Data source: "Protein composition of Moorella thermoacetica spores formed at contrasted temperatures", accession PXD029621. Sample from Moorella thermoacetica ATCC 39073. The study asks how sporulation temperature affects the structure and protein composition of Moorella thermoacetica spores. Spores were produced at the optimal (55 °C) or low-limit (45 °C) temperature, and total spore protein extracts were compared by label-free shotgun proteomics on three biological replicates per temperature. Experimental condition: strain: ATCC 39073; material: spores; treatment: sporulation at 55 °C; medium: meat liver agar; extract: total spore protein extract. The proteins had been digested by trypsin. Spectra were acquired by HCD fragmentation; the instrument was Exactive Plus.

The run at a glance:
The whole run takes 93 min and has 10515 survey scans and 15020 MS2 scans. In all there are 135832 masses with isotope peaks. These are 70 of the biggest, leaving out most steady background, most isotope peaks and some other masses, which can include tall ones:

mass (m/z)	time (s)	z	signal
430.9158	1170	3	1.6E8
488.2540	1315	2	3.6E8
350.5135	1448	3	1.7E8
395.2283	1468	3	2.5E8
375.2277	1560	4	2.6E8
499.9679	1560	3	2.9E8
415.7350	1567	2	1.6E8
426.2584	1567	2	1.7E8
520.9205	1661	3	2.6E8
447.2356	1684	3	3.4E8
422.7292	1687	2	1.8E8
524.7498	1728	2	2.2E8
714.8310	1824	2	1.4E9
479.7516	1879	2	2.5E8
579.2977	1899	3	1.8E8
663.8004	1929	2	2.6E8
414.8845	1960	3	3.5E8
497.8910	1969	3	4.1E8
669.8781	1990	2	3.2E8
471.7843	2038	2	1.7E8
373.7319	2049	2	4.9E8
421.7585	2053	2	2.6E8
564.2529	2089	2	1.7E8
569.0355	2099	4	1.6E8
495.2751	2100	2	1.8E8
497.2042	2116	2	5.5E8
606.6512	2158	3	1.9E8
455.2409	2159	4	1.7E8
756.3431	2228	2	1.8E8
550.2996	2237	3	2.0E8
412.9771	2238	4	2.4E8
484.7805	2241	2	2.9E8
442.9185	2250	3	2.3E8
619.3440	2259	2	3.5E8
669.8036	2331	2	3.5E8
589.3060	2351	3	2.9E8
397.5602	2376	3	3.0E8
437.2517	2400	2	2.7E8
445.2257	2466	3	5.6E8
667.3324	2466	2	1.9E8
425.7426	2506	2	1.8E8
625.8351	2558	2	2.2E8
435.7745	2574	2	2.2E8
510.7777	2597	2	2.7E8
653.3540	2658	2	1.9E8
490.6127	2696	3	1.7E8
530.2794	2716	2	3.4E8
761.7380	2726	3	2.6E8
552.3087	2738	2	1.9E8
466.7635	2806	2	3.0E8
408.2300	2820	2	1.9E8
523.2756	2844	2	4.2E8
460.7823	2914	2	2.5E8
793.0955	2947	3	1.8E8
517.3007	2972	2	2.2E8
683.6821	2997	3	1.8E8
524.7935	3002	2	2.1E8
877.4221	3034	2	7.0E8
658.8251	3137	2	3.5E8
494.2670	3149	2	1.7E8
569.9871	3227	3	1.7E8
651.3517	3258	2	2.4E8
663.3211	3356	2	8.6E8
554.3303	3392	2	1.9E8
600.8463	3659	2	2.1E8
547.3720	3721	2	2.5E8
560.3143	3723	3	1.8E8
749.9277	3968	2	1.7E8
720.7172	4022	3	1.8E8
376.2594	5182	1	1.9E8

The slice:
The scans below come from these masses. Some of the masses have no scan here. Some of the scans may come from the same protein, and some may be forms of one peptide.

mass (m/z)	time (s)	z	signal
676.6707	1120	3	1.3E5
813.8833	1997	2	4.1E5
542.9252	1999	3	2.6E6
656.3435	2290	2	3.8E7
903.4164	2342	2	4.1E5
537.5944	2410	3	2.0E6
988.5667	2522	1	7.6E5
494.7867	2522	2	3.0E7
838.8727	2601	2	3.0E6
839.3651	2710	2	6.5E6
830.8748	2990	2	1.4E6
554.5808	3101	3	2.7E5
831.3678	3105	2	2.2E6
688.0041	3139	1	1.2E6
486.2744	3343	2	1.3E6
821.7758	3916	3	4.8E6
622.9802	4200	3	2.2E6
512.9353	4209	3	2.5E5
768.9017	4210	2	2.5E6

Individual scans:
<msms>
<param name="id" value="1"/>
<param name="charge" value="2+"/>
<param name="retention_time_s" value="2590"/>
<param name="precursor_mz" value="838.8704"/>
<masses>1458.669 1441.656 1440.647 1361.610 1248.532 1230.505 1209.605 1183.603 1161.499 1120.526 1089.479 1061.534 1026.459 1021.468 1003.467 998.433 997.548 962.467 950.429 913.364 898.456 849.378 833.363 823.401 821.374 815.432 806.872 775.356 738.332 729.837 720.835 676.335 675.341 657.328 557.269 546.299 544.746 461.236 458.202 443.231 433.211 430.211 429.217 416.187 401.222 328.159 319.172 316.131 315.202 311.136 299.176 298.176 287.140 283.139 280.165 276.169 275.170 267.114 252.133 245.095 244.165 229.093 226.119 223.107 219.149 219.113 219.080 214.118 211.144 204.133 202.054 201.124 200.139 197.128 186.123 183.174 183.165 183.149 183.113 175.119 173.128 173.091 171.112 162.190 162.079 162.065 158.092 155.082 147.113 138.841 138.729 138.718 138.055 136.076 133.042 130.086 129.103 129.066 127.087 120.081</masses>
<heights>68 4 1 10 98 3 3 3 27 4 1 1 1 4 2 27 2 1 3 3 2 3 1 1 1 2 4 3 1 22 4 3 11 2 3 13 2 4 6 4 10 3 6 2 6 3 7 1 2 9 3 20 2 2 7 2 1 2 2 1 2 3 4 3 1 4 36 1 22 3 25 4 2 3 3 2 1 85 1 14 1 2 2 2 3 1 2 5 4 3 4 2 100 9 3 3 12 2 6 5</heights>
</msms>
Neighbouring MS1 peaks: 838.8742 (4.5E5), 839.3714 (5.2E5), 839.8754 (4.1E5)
Peak annotations: 175.12 is y1 +R, 319.17 is y3 +GS, 433.21 is y4 +N, 546.30 is y5 +I, 675.34 is y6 +E, 998.43 is y8 +C[Carbamidomethyl]Y, 1161.50 is y9 +Y, 1248.53 is y10 +S, 1361.61 is y11 +I, 1458.67 is y12 +P, 729.84 is y12^2, 219.08 is b2 +AM[Oxidation], 316.13 is b3 +P, 429.22 is b4 +I, 158.09 is y1-NH3, 416.19 is y4-NH3, 657.33 is y6-H2O, 821.37 is y7-NH3, 1440.65 is y12-H2O, 720.84 is y12-H2O^2, 155.08 is b2-CH4SO, 252.13 is b3-CH4SO, 401.22 is a4, 806.87 is p-CH4SO^2, 173.13 is int IS-CO, 183.11 is int IS-H2O, 183.15 is int PI-CO, 201.12 is int IS, 211.14 is int PI, 245.10 is int M[Oxidation]P, 280.17 is int PIS-H2O, 298.18 is int PIS, 461.24 is int PISY, 133.04 is imm C(cam), 136.08 is imm Y
Suggested sequence: AM[Oxidation]PISYC[Carbamidomethyl]YEINGSR, probability 99%

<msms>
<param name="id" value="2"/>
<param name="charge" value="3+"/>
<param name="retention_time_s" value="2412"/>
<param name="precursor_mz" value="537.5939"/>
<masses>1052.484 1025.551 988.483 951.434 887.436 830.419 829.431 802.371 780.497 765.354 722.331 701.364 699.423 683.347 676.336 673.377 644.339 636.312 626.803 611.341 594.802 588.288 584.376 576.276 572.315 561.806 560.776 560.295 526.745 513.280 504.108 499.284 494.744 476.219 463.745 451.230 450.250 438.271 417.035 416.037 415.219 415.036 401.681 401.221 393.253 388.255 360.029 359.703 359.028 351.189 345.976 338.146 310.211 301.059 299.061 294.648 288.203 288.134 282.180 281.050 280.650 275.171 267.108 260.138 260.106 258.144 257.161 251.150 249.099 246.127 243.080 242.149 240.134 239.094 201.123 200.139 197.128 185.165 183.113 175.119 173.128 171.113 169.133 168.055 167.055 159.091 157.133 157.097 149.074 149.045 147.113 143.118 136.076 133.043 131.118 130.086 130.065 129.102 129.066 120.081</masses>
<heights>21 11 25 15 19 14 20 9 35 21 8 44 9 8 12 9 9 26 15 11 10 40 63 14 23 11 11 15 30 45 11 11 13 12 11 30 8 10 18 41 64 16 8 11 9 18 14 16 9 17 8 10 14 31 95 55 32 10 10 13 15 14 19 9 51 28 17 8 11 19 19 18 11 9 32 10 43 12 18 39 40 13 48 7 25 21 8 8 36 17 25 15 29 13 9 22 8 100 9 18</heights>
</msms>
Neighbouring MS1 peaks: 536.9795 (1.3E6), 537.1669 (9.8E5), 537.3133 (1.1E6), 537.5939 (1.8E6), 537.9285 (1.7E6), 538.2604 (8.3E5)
Peak annotations: 175.12 is y1 +R, 450.25 is y3 +KM[Oxidation], 636.31 is y5 +GE, 765.35 is y6 +E, 951.43 is y7 +W, 476.22 is y7^2, 1052.48 is y8 +T, 526.75 is y8^2, 576.28 is y9^2 +V, 626.80 is y10^2 +T, 676.34 is y11^2 +V, 260.11 is b2 +MQ, 572.32 is y5-CH4SO, 887.44 is y7-CH4SO, 988.48 is y8-CH4SO, 494.74 is y8-CH4SO^2, 594.80 is y10-CH4SO^2, 644.34 is y11-CH4SO^2, 243.08 is b2-NH3, 159.09 is imm W
Suggested sequence: MQVTVTWEGEKM[Oxidation]R, probability 90%
Another precursor seems to contribute: HEALHLQPVPVIQK (3+, m/z 536.98): 147.11 is y1, 267.11 is b2, 275.17 is y2, 338.15 is b3, 388.26 is y3, 451.23 is b4, 584.38 is y5, 588.29 is b5, 780.50 is y7, 829.43 is b7, 1025.55 is b9

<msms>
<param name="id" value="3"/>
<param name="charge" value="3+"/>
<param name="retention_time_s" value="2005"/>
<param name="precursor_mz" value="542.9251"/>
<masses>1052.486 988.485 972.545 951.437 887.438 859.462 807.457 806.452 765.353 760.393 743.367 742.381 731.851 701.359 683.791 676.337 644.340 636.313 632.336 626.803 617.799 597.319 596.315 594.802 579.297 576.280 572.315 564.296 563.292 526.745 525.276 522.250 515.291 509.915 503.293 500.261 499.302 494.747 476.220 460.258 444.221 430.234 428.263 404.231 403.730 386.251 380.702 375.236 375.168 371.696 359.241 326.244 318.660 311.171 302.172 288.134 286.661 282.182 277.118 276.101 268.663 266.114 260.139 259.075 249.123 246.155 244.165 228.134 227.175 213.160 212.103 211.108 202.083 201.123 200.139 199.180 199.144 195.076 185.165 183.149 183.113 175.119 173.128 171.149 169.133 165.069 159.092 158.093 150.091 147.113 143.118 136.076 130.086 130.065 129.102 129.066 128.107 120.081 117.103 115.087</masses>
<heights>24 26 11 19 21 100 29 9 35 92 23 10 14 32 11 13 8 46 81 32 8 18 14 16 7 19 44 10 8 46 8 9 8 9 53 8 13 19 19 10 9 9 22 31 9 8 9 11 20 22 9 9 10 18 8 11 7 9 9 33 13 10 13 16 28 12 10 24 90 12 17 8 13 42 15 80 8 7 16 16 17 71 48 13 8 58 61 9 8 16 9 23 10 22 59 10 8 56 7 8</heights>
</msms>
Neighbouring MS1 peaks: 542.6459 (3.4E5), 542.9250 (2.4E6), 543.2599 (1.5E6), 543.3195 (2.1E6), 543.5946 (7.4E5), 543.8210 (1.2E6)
Compared with scan 2, this peptide measures about 15.99 Da heavier. Recurring here: scan 2's y1, y5, y6, y7, y8, y8^2, y9^2 and y10^2. Moved by the same mass: that scan's b2 to 276.10.
Peak annotations: 175.12 is y1 +R, 579.30 is y4 +EKM[Oxidation], 636.31 is y5 +G, 318.66 is y5^2, 765.35 is y6 +E, 951.44 is y7 +W, 1052.49 is y8 +T, 526.75 is y8^2, 576.28 is y9^2 +V, 626.80 is y10^2 +T, 276.10 is b2 +M[Oxidation]Q, 375.17 is b3 +V, 476.22 is b4 +T, 676.34 is b6 +VT, 158.09 is y1-NH3, 386.25 is y3-CH4SO, 515.29 is y4-CH4SO, 572.32 is y5-CH4SO, 286.66 is y5-CH4SO^2, 701.36 is y6-CH4SO, 887.44 is y7-CH4SO, 988.49 is y8-CH4SO, 494.75 is y8-CH4SO^2, 594.80 is y10-CH4SO^2, 617.80 is y10-H2O^2, 731.85 is y12-NH3^2, 212.10 is b2-CH4SO, 259.08 is b2-NH3, 311.17 is b3-CH4SO, 302.17 is int TVT, 159.09 is imm W
Suggested sequence: M[Oxidation]QVTVTWEGEKM[Oxidation]R, probability 99%
Another precursor seems to contribute: LLVQEGATVR (2+, m/z 543.32): 227.18 is b2, 326.24 is b3, 375.24 is y3, 503.29 is y5, 632.34 is y6, 760.39 is y7, 859.46 is y8, 972.55 is y9

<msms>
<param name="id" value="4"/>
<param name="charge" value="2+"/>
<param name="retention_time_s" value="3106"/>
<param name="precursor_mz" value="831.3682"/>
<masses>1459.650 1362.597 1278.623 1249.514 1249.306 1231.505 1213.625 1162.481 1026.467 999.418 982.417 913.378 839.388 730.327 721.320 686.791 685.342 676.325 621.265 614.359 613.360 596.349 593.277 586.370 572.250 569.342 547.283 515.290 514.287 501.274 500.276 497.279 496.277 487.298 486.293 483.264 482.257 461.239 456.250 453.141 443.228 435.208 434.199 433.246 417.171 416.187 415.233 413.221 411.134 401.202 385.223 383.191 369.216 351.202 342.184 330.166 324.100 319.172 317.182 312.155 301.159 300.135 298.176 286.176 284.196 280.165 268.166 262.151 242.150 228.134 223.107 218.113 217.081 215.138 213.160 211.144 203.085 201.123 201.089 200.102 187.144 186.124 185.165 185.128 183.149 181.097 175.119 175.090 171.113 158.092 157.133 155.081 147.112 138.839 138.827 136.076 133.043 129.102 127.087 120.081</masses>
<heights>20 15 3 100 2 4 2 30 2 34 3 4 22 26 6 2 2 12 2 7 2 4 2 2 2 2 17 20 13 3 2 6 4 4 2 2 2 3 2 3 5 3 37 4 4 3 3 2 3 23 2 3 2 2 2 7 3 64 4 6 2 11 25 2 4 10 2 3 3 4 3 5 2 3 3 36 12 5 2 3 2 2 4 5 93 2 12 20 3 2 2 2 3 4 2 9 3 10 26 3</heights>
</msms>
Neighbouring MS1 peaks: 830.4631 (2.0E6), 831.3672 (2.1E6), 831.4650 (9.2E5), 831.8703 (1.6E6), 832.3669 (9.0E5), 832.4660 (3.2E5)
Peak annotations: 175.12 is y1 +R, 262.15 is y2 +S, 319.17 is y3 +G, 434.20 is y4 +N[Deamidated], 547.28 is y5 +I, 676.33 is y6 +E, 839.39 is y7 +Y, 999.42 is y8 +C[Carbamidomethyl], 1162.48 is y9 +Y, 1249.51 is y10 +S, 1362.60 is y11 +I, 1459.65 is y12 +P, 730.33 is y12^2, 203.09 is b2 +AM, 300.14 is b3 +P, 413.22 is b4 +I, 158.09 is y1-NH3, 301.16 is y3-H2O, 416.19 is y4-H2O, 417.17 is y4-NH3, 1231.51 is y10-H2O, 721.32 is y12-H2O^2, 175.09 is a2, 385.22 is a4, 183.15 is int PI-CO, 201.12 is int IS, 211.14 is int PI, 280.17 is int PIS-H2O, 298.18 is int PIS, 324.10 is int YC[Carbamidomethyl], 342.18 is int MPI, 411.13 is int SYC[Carbamidomethyl], 453.14 is int C[Carbamidomethyl]YE, 461.24 is int PISY, 621.27 is int PISYC[Carbamidomethyl], 133.04 is imm C(cam), 136.08 is imm Y
Suggested sequence: AMPISYC[Carbamidomethyl]YEIN[Deamidated]GSR, probability 99%

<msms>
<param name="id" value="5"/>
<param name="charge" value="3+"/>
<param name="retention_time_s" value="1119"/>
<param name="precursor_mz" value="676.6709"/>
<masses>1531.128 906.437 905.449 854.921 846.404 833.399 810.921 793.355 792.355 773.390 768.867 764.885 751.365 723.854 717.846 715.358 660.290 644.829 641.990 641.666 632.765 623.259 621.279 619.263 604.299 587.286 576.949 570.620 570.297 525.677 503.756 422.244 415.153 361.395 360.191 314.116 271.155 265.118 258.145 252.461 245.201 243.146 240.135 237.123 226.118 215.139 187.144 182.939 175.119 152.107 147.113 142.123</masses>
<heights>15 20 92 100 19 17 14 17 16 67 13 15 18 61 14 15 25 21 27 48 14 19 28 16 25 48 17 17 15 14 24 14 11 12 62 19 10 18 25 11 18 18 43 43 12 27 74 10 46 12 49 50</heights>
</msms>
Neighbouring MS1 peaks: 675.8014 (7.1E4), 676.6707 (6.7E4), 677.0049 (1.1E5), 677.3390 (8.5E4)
Peak annotations: nothing assigned
Suggested sequence: no peptide assigned

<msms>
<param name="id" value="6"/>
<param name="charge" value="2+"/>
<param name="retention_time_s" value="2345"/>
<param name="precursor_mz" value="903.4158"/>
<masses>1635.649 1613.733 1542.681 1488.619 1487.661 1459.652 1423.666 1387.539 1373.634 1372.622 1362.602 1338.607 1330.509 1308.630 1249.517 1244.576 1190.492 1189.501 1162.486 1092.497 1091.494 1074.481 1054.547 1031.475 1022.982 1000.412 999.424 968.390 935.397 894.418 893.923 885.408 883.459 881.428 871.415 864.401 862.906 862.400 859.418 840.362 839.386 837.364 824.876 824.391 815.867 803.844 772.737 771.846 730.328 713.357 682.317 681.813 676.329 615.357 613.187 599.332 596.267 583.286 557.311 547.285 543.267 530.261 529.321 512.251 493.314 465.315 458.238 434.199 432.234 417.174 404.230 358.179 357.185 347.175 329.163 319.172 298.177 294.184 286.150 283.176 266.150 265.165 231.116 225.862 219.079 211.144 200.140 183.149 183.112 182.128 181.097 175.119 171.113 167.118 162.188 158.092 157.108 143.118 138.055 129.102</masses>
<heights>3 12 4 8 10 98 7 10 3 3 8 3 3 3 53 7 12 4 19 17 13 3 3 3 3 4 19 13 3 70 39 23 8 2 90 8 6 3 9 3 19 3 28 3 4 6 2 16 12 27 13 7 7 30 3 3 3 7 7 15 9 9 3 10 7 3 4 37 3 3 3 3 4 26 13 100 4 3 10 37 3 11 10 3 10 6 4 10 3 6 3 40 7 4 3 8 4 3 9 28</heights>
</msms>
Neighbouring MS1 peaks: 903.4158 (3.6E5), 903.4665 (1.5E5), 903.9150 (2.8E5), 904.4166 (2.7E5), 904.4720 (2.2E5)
Against scan 4, this peptide measures about 144.10 Da heavier. The peaks in common include that scan's y6, y7, y8, y9, y10, y11, y12 and y12^2. Shifted by that mass: that scan's b2 to 347.18 (b3 here), b4 to 557.31 (b5 here).
Peak annotations: 175.12 is y1 +R, 319.17 is y3 +GS, 434.20 is y4 +N[Deamidated], 547.29 is y5 +I, 676.33 is y6 +E, 839.39 is y7 +Y, 999.42 is y8 +C[Carbamidomethyl], 1162.49 is y9 +Y, 1249.52 is y10 +S, 1362.60 is y11 +I, 681.81 is y11^2, 1459.65 is y12 +P, 730.33 is y12^2, 803.84 is y13^2 +M[Oxidation], 200.14 is b2 +KA, 347.18 is b3 +M[Oxidation], 557.31 is b5 +PI, 1372.62 is b11, 1487.66 is b12 +N[Deamidated], 157.11 is y1-H2O, 158.09 is y1-NH3, 417.17 is y4-NH3, 530.26 is y5-NH3, 1542.68 is y13-CH4SO, 771.85 is y13-CH4SO^2, 1613.73 is y14-CH4SO, 182.13 is b2-H2O, 183.11 is b2-NH3, 283.18 is b3-CH4SO, 329.16 is b3-H2O, 493.31 is b5-CH4SO, 1308.63 is b11-CH4SO, 1423.67 is b12-CH4SO, 529.32 is a5, 871.42 is p-CH4SO^2, 894.42 is p-H2O^2, 183.15 is int PI-CO, 211.14 is int PI, 219.08 is int AM[Oxidation], 298.18 is int PIS, 358.18 is int M[Oxidation]PI, 1373.63 is b11 13C
Suggested sequence: KAM[Oxidation]PISYC[Carbamidomethyl]YEIN[Deamidated]GSR, probability 99%

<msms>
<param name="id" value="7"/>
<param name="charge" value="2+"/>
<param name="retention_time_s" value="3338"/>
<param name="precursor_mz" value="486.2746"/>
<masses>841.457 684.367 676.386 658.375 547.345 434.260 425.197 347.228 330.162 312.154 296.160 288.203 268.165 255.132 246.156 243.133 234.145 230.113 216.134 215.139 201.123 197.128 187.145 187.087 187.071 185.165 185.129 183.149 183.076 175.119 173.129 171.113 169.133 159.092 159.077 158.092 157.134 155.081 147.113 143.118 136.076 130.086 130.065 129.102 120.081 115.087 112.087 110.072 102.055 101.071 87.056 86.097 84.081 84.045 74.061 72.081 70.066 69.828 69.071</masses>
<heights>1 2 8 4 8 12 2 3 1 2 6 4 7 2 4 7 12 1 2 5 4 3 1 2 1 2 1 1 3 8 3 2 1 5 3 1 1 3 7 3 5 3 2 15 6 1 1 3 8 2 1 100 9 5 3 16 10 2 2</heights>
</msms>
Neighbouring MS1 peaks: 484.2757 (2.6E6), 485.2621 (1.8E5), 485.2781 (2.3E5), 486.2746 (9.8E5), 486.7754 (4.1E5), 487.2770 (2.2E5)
Peak annotations: 147.11 is y1 +K, 234.15 is y2 +S, 347.23 is y3 +L, 434.26 is y4 +S, 547.35 is y5 +L, 676.39 is y6 +E, 183.08 is b2 +[Gln->pyro-Glu]-QA, 296.16 is b3 +I, 129.10 is y1-H2O, 130.09 is y1-NH3, 216.13 is y2-H2O, 658.38 is y6-H2O, 84.05 is a1, 155.08 is a2, 268.17 is a3, 157.13 is int AI-CO, 173.13 is int LS-CO, 185.13 is int AI, 201.12 is int LS, 215.14 is int IE-CO, 243.13 is int IE, 84.08 is imm K-NH3, 86.10 is imm L/I, 101.07 is imm Q, 102.06 is imm E
Suggested sequence: [Gln->pyro-Glu]-QAIELSLSK, probability 99%

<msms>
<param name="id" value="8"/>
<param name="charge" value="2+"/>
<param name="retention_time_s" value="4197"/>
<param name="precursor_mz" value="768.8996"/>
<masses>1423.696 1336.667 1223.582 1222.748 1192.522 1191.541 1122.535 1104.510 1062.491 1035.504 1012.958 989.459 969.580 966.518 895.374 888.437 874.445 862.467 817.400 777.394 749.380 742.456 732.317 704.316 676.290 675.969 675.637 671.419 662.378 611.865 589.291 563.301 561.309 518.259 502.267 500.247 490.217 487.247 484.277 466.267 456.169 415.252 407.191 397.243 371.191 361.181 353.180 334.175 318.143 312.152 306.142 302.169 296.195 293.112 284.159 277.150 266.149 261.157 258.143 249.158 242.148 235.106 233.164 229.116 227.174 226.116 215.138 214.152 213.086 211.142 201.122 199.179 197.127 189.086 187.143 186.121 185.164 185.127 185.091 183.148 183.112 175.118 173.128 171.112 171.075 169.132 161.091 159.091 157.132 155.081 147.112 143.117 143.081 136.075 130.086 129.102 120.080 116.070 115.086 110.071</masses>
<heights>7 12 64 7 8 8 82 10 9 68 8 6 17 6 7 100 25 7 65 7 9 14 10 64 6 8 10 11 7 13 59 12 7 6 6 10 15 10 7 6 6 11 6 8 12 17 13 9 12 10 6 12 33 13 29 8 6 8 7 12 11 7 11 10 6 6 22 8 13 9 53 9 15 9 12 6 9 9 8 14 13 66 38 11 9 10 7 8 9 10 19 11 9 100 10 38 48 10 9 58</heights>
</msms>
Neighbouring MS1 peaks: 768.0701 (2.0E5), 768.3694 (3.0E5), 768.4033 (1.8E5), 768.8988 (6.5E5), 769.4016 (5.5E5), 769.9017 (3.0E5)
Peak annotations: 175.12 is y1 +R, 361.18 is y3 +AD, 490.22 is y4 +E, 589.29 is y5 +V, 704.32 is y6 +D, 817.40 is y7 +I, 888.44 is y8 +A, 1035.50 is y9 +F, 518.26 is y9^2, 1122.54 is y10 +S, 1223.58 is y11 +T, 1336.67 is y12 +L, 1423.70 is y13 +S, 201.12 is b2 +LS, 415.25 is b4 +LT, 183.11 is b2-H2O, 296.20 is b3-H2O, 397.24 is b4-H2O, 484.28 is b5-H2O, 173.13 is a2, 157.13 is int AI-CO, 161.09 is int TS-CO, 171.08 is int TS-H2O, 185.13 is int AI, 187.14 is int LT-CO, 189.09 is int TS, 197.13 is int LT-H2O, 215.14 is int LT, 229.12 is int ID, 235.11 is int SF, 284.16 is int SLT-H2O, 302.17 is int SLT, 306.14 is int SFA, 407.19 is int TSFA, 120.08 is imm F
Suggested sequence: LSLTSFAIDVEADR, probability 99%

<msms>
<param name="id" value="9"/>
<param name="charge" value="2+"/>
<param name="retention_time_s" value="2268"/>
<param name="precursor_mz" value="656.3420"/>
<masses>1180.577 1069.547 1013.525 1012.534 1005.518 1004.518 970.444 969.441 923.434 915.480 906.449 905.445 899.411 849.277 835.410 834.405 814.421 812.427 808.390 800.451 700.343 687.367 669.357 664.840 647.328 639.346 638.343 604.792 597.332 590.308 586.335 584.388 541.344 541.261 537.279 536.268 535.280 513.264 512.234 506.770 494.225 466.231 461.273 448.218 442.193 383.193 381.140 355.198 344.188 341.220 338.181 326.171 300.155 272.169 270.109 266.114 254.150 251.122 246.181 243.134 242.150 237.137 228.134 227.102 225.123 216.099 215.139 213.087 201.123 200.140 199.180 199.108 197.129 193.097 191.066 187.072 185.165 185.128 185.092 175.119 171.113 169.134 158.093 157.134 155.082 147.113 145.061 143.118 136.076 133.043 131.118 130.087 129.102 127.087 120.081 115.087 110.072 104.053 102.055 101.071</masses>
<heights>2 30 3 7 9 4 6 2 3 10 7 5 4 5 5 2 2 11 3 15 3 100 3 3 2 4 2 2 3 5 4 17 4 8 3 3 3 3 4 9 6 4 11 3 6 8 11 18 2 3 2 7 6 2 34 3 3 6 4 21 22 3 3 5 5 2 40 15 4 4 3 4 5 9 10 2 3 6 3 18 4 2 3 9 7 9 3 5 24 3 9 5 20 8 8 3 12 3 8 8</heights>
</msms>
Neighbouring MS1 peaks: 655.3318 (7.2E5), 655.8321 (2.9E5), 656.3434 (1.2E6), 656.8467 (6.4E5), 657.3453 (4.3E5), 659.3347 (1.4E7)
Peak annotations: 147.11 is y1 +K, 246.18 is y2 +V, 461.27 is y4 +SQ, 590.31 is y5 +E, 687.37 is y6 +P, 344.19 is y6^2, 800.45 is y7 +L, 915.48 is y8 +D, 1012.53 is y9 +P, 506.77 is y9^2, 1069.55 is y10 +G, 535.28 is y10^2, 243.13 is b2 +LE, 300.16 is b3 +G, 512.23 is b5 +PD, 129.10 is y1-H2O, 130.09 is y1-NH3, 669.36 is y6-H2O, 1180.58 is y11-H2O, 225.12 is b2-H2O, 494.23 is b5-H2O, 215.14 is a2, 270.11 is int GPD, 326.17 is int PDL, 383.19 is int GPDL, 442.19 is int PESQ, 541.26 is int PESQV, 101.07 is imm Q, 102.06 is imm E
Suggested sequence: LEGPDLPESQVK, probability 99%

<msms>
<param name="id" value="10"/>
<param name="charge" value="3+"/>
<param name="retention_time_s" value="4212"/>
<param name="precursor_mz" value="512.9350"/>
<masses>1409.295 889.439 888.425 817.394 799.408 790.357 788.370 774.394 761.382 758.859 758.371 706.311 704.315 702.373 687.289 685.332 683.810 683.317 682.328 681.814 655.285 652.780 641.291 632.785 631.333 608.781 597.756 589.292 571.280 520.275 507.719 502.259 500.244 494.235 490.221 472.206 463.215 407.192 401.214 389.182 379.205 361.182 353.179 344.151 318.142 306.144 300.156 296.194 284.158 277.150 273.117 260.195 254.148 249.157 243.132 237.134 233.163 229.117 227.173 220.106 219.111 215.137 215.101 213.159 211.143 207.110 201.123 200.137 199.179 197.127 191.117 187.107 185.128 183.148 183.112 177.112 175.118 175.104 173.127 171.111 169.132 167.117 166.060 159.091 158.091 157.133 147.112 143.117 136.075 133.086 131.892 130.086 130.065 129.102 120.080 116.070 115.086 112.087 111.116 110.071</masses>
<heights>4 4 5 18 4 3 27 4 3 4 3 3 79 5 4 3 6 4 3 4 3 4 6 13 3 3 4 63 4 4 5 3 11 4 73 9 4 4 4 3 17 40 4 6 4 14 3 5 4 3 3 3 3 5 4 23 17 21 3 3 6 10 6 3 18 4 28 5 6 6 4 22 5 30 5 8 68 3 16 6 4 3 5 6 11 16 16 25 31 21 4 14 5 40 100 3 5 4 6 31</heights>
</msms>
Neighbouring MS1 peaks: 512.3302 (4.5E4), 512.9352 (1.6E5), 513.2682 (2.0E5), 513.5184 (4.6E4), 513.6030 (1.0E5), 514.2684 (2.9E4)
Same neutral mass as scan 8, at another charge and at about the same time. Shared peaks include that scan's b2, y1, y3, y4, y5, y6, y7 and y8.
Peak annotations: 175.12 is y1 +R, 361.18 is y3 +AD, 490.22 is y4 +E, 589.29 is y5 +V, 704.32 is y6 +D, 817.39 is y7 +I, 888.43 is y8 +A, 201.12 is b2 +LS, 158.09 is y1-NH3, 273.12 is y2-NH3, 344.15 is y3-NH3, 472.21 is y4-H2O, 571.28 is y5-H2O, 687.29 is y6-NH3, 183.11 is b2-H2O, 296.19 is b3-H2O, 631.33 is b6-H2O, 702.37 is b7-H2O, 173.13 is a2, 157.13 is int AI-CO, 185.13 is int AI, 187.11 is int DV-CO, 191.12 is int FA-CO, 197.13 is int LT-H2O, 215.10 is int DV, 215.14 is int LT, 219.11 is int FA, 229.12 is int ID, 300.16 is int AID, 306.14 is int SFA, 407.19 is int TSFA, 112.09 is imm R-NH3, 120.08 is imm F
Suggested sequence: LSLTSFAIDVEADR, probability 99%

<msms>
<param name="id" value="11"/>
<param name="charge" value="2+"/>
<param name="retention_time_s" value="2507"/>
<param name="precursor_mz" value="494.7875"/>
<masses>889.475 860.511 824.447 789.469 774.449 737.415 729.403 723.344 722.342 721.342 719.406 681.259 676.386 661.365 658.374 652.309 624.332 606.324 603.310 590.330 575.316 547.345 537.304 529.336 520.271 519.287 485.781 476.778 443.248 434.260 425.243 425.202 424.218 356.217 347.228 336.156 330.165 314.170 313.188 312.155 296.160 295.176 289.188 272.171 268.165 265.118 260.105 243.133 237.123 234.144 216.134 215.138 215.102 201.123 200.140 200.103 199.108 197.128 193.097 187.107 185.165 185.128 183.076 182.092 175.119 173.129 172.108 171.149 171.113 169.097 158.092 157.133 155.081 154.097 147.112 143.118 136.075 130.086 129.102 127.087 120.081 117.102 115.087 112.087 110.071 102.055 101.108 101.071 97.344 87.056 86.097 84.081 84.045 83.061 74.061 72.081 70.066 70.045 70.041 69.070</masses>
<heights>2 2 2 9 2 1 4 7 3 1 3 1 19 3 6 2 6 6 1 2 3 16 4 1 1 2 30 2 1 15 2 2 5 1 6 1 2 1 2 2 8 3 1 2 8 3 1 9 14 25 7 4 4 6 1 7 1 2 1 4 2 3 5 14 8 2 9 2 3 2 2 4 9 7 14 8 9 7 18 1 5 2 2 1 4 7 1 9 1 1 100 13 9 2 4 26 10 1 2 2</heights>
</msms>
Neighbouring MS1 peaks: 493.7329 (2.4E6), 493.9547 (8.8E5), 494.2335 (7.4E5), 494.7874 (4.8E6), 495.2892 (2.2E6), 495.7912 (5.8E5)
Against scan 7, this peptide measures about 17.03 Da heavier. Shared peaks include scan 7's y1, y2, y3, y4, y5 and y6. Shifted by that mass: that scan's b2 to 200.10, b3 to 313.19.
Peak annotations: 147.11 is y1 +K, 234.14 is y2 +S, 347.23 is y3 +L, 434.26 is y4 +S, 547.35 is y5 +L, 676.39 is y6 +E, 789.47 is y7 +I, 860.51 is y8 +A, 200.10 is b2 +QA, 313.19 is b3 +I, 129.10 is y1-H2O, 130.09 is y1-NH3, 216.13 is y2-H2O, 529.34 is y5-H2O, 658.37 is y6-H2O, 182.09 is b2-H2O, 183.08 is b2-NH3, 295.18 is b3-H2O, 296.16 is b3-NH3, 424.22 is b4-H2O, 425.20 is b4-NH3, 537.30 is b5-H2O, 624.33 is b6-H2O, 737.42 is b7-H2O, 824.45 is b8-H2O, 101.07 is a1, 172.11 is a2, 485.78 is p-H2O^2, 157.13 is int AI-CO, 173.13 is int LS-CO, 185.13 is int AI, 201.12 is int LS, 215.14 is int IE-CO, 243.13 is int IE, 312.16 is int ELS-H2O, 314.17 is int AIE, 330.17 is int ELS, 356.22 is int IEL, 443.25 is int IELS, 84.05 is imm E-H2O, 84.08 is imm K-NH3, 86.10 is imm L/I, 101.11 is imm K, 102.06 is imm E
Suggested sequence: QAIELSLSK, probability 99%

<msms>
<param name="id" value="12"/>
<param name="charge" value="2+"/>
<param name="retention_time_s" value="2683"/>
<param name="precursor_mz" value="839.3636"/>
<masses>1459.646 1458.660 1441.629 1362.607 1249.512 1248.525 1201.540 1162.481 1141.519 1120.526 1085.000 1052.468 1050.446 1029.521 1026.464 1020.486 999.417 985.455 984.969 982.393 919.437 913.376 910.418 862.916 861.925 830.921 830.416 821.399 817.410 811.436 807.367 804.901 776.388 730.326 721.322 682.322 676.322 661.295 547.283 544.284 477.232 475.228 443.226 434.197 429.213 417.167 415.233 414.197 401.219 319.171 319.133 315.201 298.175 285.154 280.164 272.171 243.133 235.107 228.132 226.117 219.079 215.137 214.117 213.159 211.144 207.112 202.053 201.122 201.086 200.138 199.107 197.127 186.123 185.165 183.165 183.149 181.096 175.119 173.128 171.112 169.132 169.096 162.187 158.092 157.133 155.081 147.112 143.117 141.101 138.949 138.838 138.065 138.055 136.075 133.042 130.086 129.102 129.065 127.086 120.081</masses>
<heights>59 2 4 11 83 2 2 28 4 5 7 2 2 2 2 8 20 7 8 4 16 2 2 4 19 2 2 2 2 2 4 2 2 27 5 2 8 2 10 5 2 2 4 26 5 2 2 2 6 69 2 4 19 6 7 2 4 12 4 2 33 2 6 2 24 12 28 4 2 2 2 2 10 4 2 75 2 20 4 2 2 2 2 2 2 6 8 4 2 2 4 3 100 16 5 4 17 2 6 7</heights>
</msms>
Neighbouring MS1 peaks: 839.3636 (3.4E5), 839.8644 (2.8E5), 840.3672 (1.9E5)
Compared with scan 1, this peptide measures about 0.99 Da heavier. Recurring here: scan 1's b2, b4, y1 and y3. Shifted by that mass: scan 1's y4 to 434.20, y5 to 547.28, y6 to 676.32, y8 to 999.42, y9 to 1162.48.
Peak annotations: 175.12 is y1 +R, 319.17 is y3 +GS, 434.20 is y4 +N[Deamidated], 547.28 is y5 +I, 676.32 is y6 +E, 999.42 is y8 +C[Carbamidomethyl]Y, 1162.48 is y9 +Y, 1249.51 is y10 +S, 1459.65 is y12 +PI, 730.33 is y12^2, 219.08 is b2 +AM[Oxidation], 429.21 is b4 +PI, 158.09 is y1-NH3, 417.17 is y4-NH3, 982.39 is y8-NH3, 1441.63 is y12-H2O, 721.32 is y12-H2O^2, 155.08 is b2-CH4SO, 661.30 is b6-H2O, 401.22 is a4, 807.37 is p-CH4SO^2, 173.13 is int IS-CO, 183.15 is int PI-CO, 201.12 is int IS, 211.14 is int PI, 215.14 is int EI-CO, 243.13 is int EI, 280.16 is int PIS-H2O, 298.18 is int PIS, 133.04 is imm C(cam), 136.08 is imm Y
Suggested sequence: AM[Oxidation]PISYC[Carbamidomethyl]YEIN[Deamidated]GSR, probability 99%

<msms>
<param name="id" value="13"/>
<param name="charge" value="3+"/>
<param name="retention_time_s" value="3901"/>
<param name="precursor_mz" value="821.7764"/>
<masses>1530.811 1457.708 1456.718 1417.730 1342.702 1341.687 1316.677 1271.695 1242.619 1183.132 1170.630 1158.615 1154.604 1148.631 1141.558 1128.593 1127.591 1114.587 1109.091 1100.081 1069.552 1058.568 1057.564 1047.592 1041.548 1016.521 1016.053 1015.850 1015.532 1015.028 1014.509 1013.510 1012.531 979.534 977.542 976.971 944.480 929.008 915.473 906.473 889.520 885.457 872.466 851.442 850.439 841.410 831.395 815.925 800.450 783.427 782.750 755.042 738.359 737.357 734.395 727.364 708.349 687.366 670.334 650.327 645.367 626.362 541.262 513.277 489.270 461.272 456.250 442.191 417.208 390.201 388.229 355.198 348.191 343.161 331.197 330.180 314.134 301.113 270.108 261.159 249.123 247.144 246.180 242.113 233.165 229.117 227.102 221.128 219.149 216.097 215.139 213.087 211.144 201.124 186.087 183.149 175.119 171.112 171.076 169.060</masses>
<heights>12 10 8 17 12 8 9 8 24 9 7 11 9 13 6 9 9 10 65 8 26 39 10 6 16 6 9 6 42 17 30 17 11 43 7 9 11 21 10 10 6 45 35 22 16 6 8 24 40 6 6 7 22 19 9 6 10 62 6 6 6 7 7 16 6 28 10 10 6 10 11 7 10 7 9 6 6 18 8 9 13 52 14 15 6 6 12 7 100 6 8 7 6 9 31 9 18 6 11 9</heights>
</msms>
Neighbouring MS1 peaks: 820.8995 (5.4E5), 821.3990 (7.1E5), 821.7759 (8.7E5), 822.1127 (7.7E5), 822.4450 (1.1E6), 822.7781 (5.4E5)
Relative to scan 9, the neutral mass is about 1151.64 Da heavier. Recurring here: that scan's y2, y4, y6, y7, y8, y9 and y10.
Peak annotations: 246.18 is y2 +VK, 461.27 is y4 +SQ, 687.37 is y6 +PE, 800.45 is y7 +L, 915.47 is y8 +D, 1012.53 is y9 +P, 1069.55 is y10 +G, 734.40 is y13^2 +RLE, 815.93 is y14^2 +Y, 872.47 is y15^2 +I, 929.01 is y16^2 +L, 979.53 is y17^2 +T, 1058.57 is y19^2 +SA, 1109.09 is y20^2 +T, 247.14 is b2 +VF, 348.19 is b3 +T, 670.33 is y6-NH3, 783.43 is y7-NH3, 1100.08 is y20-H2O^2, 330.18 is b3-H2O, 417.21 is b4-H2O, 219.15 is a2, 183.15 is int LP-CO, 201.12 is int DL-CO, 211.14 is int LP, 213.09 is int PD, 215.14 is int TL, 216.10 is int SQ, 221.13 is int FT-CO, 227.10 is int PE, 229.12 is int DL, 249.12 is int FT, 270.11 is int GPD, 314.13 is int PES, 442.19 is int PESQ, 541.26 is int PESQV
Suggested sequence: VFTSATLIYRLEGPDLPESQVK, probability 99%
Another precursor seems to contribute: NADVDLYISFDNVR (2+, m/z 820.90): 175.12 is y1, 186.09 is b2, 301.11 is b3, 388.23 is y3, 650.33 is y5, 737.36 is y6, 850.44 is y7, 1013.51 is y8

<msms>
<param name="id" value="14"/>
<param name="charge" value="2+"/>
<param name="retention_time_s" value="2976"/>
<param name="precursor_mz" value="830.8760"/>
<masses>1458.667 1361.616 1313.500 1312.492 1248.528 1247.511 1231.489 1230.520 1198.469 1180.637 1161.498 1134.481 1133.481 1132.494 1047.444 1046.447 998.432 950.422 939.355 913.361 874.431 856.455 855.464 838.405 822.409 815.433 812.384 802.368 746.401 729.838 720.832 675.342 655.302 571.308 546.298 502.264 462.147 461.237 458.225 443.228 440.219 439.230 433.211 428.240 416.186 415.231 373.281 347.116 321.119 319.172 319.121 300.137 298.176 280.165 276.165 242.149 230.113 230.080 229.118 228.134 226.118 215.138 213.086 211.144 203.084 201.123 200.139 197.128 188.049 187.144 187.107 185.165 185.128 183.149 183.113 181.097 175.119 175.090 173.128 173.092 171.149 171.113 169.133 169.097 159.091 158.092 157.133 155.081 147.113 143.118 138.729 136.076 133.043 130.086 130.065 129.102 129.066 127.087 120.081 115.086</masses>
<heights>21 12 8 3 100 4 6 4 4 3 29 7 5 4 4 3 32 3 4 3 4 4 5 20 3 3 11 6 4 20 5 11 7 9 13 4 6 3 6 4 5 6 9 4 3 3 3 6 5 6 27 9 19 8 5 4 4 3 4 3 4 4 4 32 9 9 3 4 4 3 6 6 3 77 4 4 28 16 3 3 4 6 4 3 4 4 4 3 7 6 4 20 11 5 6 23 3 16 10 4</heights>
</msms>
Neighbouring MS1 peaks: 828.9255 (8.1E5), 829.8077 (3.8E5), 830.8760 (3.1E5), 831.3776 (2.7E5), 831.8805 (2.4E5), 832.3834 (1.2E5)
Compared with scan 4, this peptide measures about 0.98 Da lighter. Shared peaks include scan 4's b2, b3, y1 and y3. Shifted by that mass: that scan's y4 to 433.21, y5 to 546.30, y6 to 675.34, y7 to 838.41, y8 to 998.43.
Peak annotations: 175.12 is y1 +R, 319.17 is y3 +GS, 433.21 is y4 +N, 546.30 is y5 +I, 675.34 is y6 +E, 838.41 is y7 +Y, 998.43 is y8 +C[Carbamidomethyl], 1161.50 is y9 +Y, 1248.53 is y10 +S, 1361.62 is y11 +I, 1458.67 is y12 +P, 729.84 is y12^2, 203.08 is b2 +AM, 300.14 is b3 +P, 158.09 is y1-NH3, 416.19 is y4-NH3, 1230.52 is y10-H2O, 720.83 is y12-H2O^2, 175.09 is a2, 173.13 is int IS-CO, 183.11 is int IS-H2O, 183.15 is int PI-CO, 200.14 is int IN-CO, 201.12 is int IS, 211.14 is int PI, 228.13 is int IN, 280.17 is int PIS-H2O, 298.18 is int PIS, 461.24 is int PISY, 133.04 is imm C(cam), 136.08 is imm Y
Suggested sequence: AMPISYC[Carbamidomethyl]YEINGSR, probability 99%
Another precursor seems to contribute: C[Carbamidomethyl]WDSC[Carbamidomethyl]M[Oxidation]FSEYTR (2+, m/z 829.31): 276.17 is y2, 347.12 is b2, 439.23 is y3, 462.15 is b3, 655.30 is y5, 802.37 is y6

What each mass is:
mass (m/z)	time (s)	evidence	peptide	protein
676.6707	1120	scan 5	unlabelled	-
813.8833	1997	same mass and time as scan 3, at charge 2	M[Oxidation]QVTVTWEGEKM[Oxidation]R	OsmC-like protein (Q2RIE4)
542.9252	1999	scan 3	M[Oxidation]QVTVTWEGEKM[Oxidation]R	OsmC-like protein (Q2RIE4)
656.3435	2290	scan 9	LEGPDLPESQVK	OsmC-like protein (Q2RIE4)
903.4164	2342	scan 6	KAM[Oxidation]PISYC[Carbamidomethyl]YEIN[Deamidated]GSR	OsmC-like protein (Q2RIE4)
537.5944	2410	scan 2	MQVTVTWEGEKM[Oxidation]R	OsmC-like protein (Q2RIE4)
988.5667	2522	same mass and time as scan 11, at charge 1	QAIELSLSK	OsmC-like protein (Q2RIE4)
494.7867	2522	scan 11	QAIELSLSK	OsmC-like protein (Q2RIE4)
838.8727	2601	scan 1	AM[Oxidation]PISYC[Carbamidomethyl]YEINGSR	OsmC-like protein (Q2RIE4)
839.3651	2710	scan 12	AM[Oxidation]PISYC[Carbamidomethyl]YEIN[Deamidated]GSR	OsmC-like protein (Q2RIE4)
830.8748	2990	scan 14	AMPISYC[Carbamidomethyl]YEINGSR	OsmC-like protein (Q2RIE4)
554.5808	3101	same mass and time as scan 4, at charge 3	AMPISYC[Carbamidomethyl]YEIN[Deamidated]GSR	OsmC-like protein (Q2RIE4)
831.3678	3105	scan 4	AMPISYC[Carbamidomethyl]YEIN[Deamidated]GSR	OsmC-like protein (Q2RIE4)
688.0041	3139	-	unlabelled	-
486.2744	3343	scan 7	[Gln->pyro-Glu]-QAIELSLSK	OsmC-like protein (Q2RIE4)
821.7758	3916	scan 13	VFTSATLIYRLEGPDLPESQVK	OsmC-like protein (Q2RIE4)
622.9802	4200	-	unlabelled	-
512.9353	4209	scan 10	LSLTSFAIDVEADR	OsmC-like protein (Q2RIE4)
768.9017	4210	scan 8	LSLTSFAIDVEADR	OsmC-like protein (Q2RIE4)

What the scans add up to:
- Scans 1, 2, 3, 4, 6, 7, 8, 9, 10, 11, 12, 13 and 14: 7 peptides of OsmC-like protein (Moth_1486, Q2RIE4). These scans cover residues 1-13, 66-79, 86-116 and 126-140 of its 147 residues.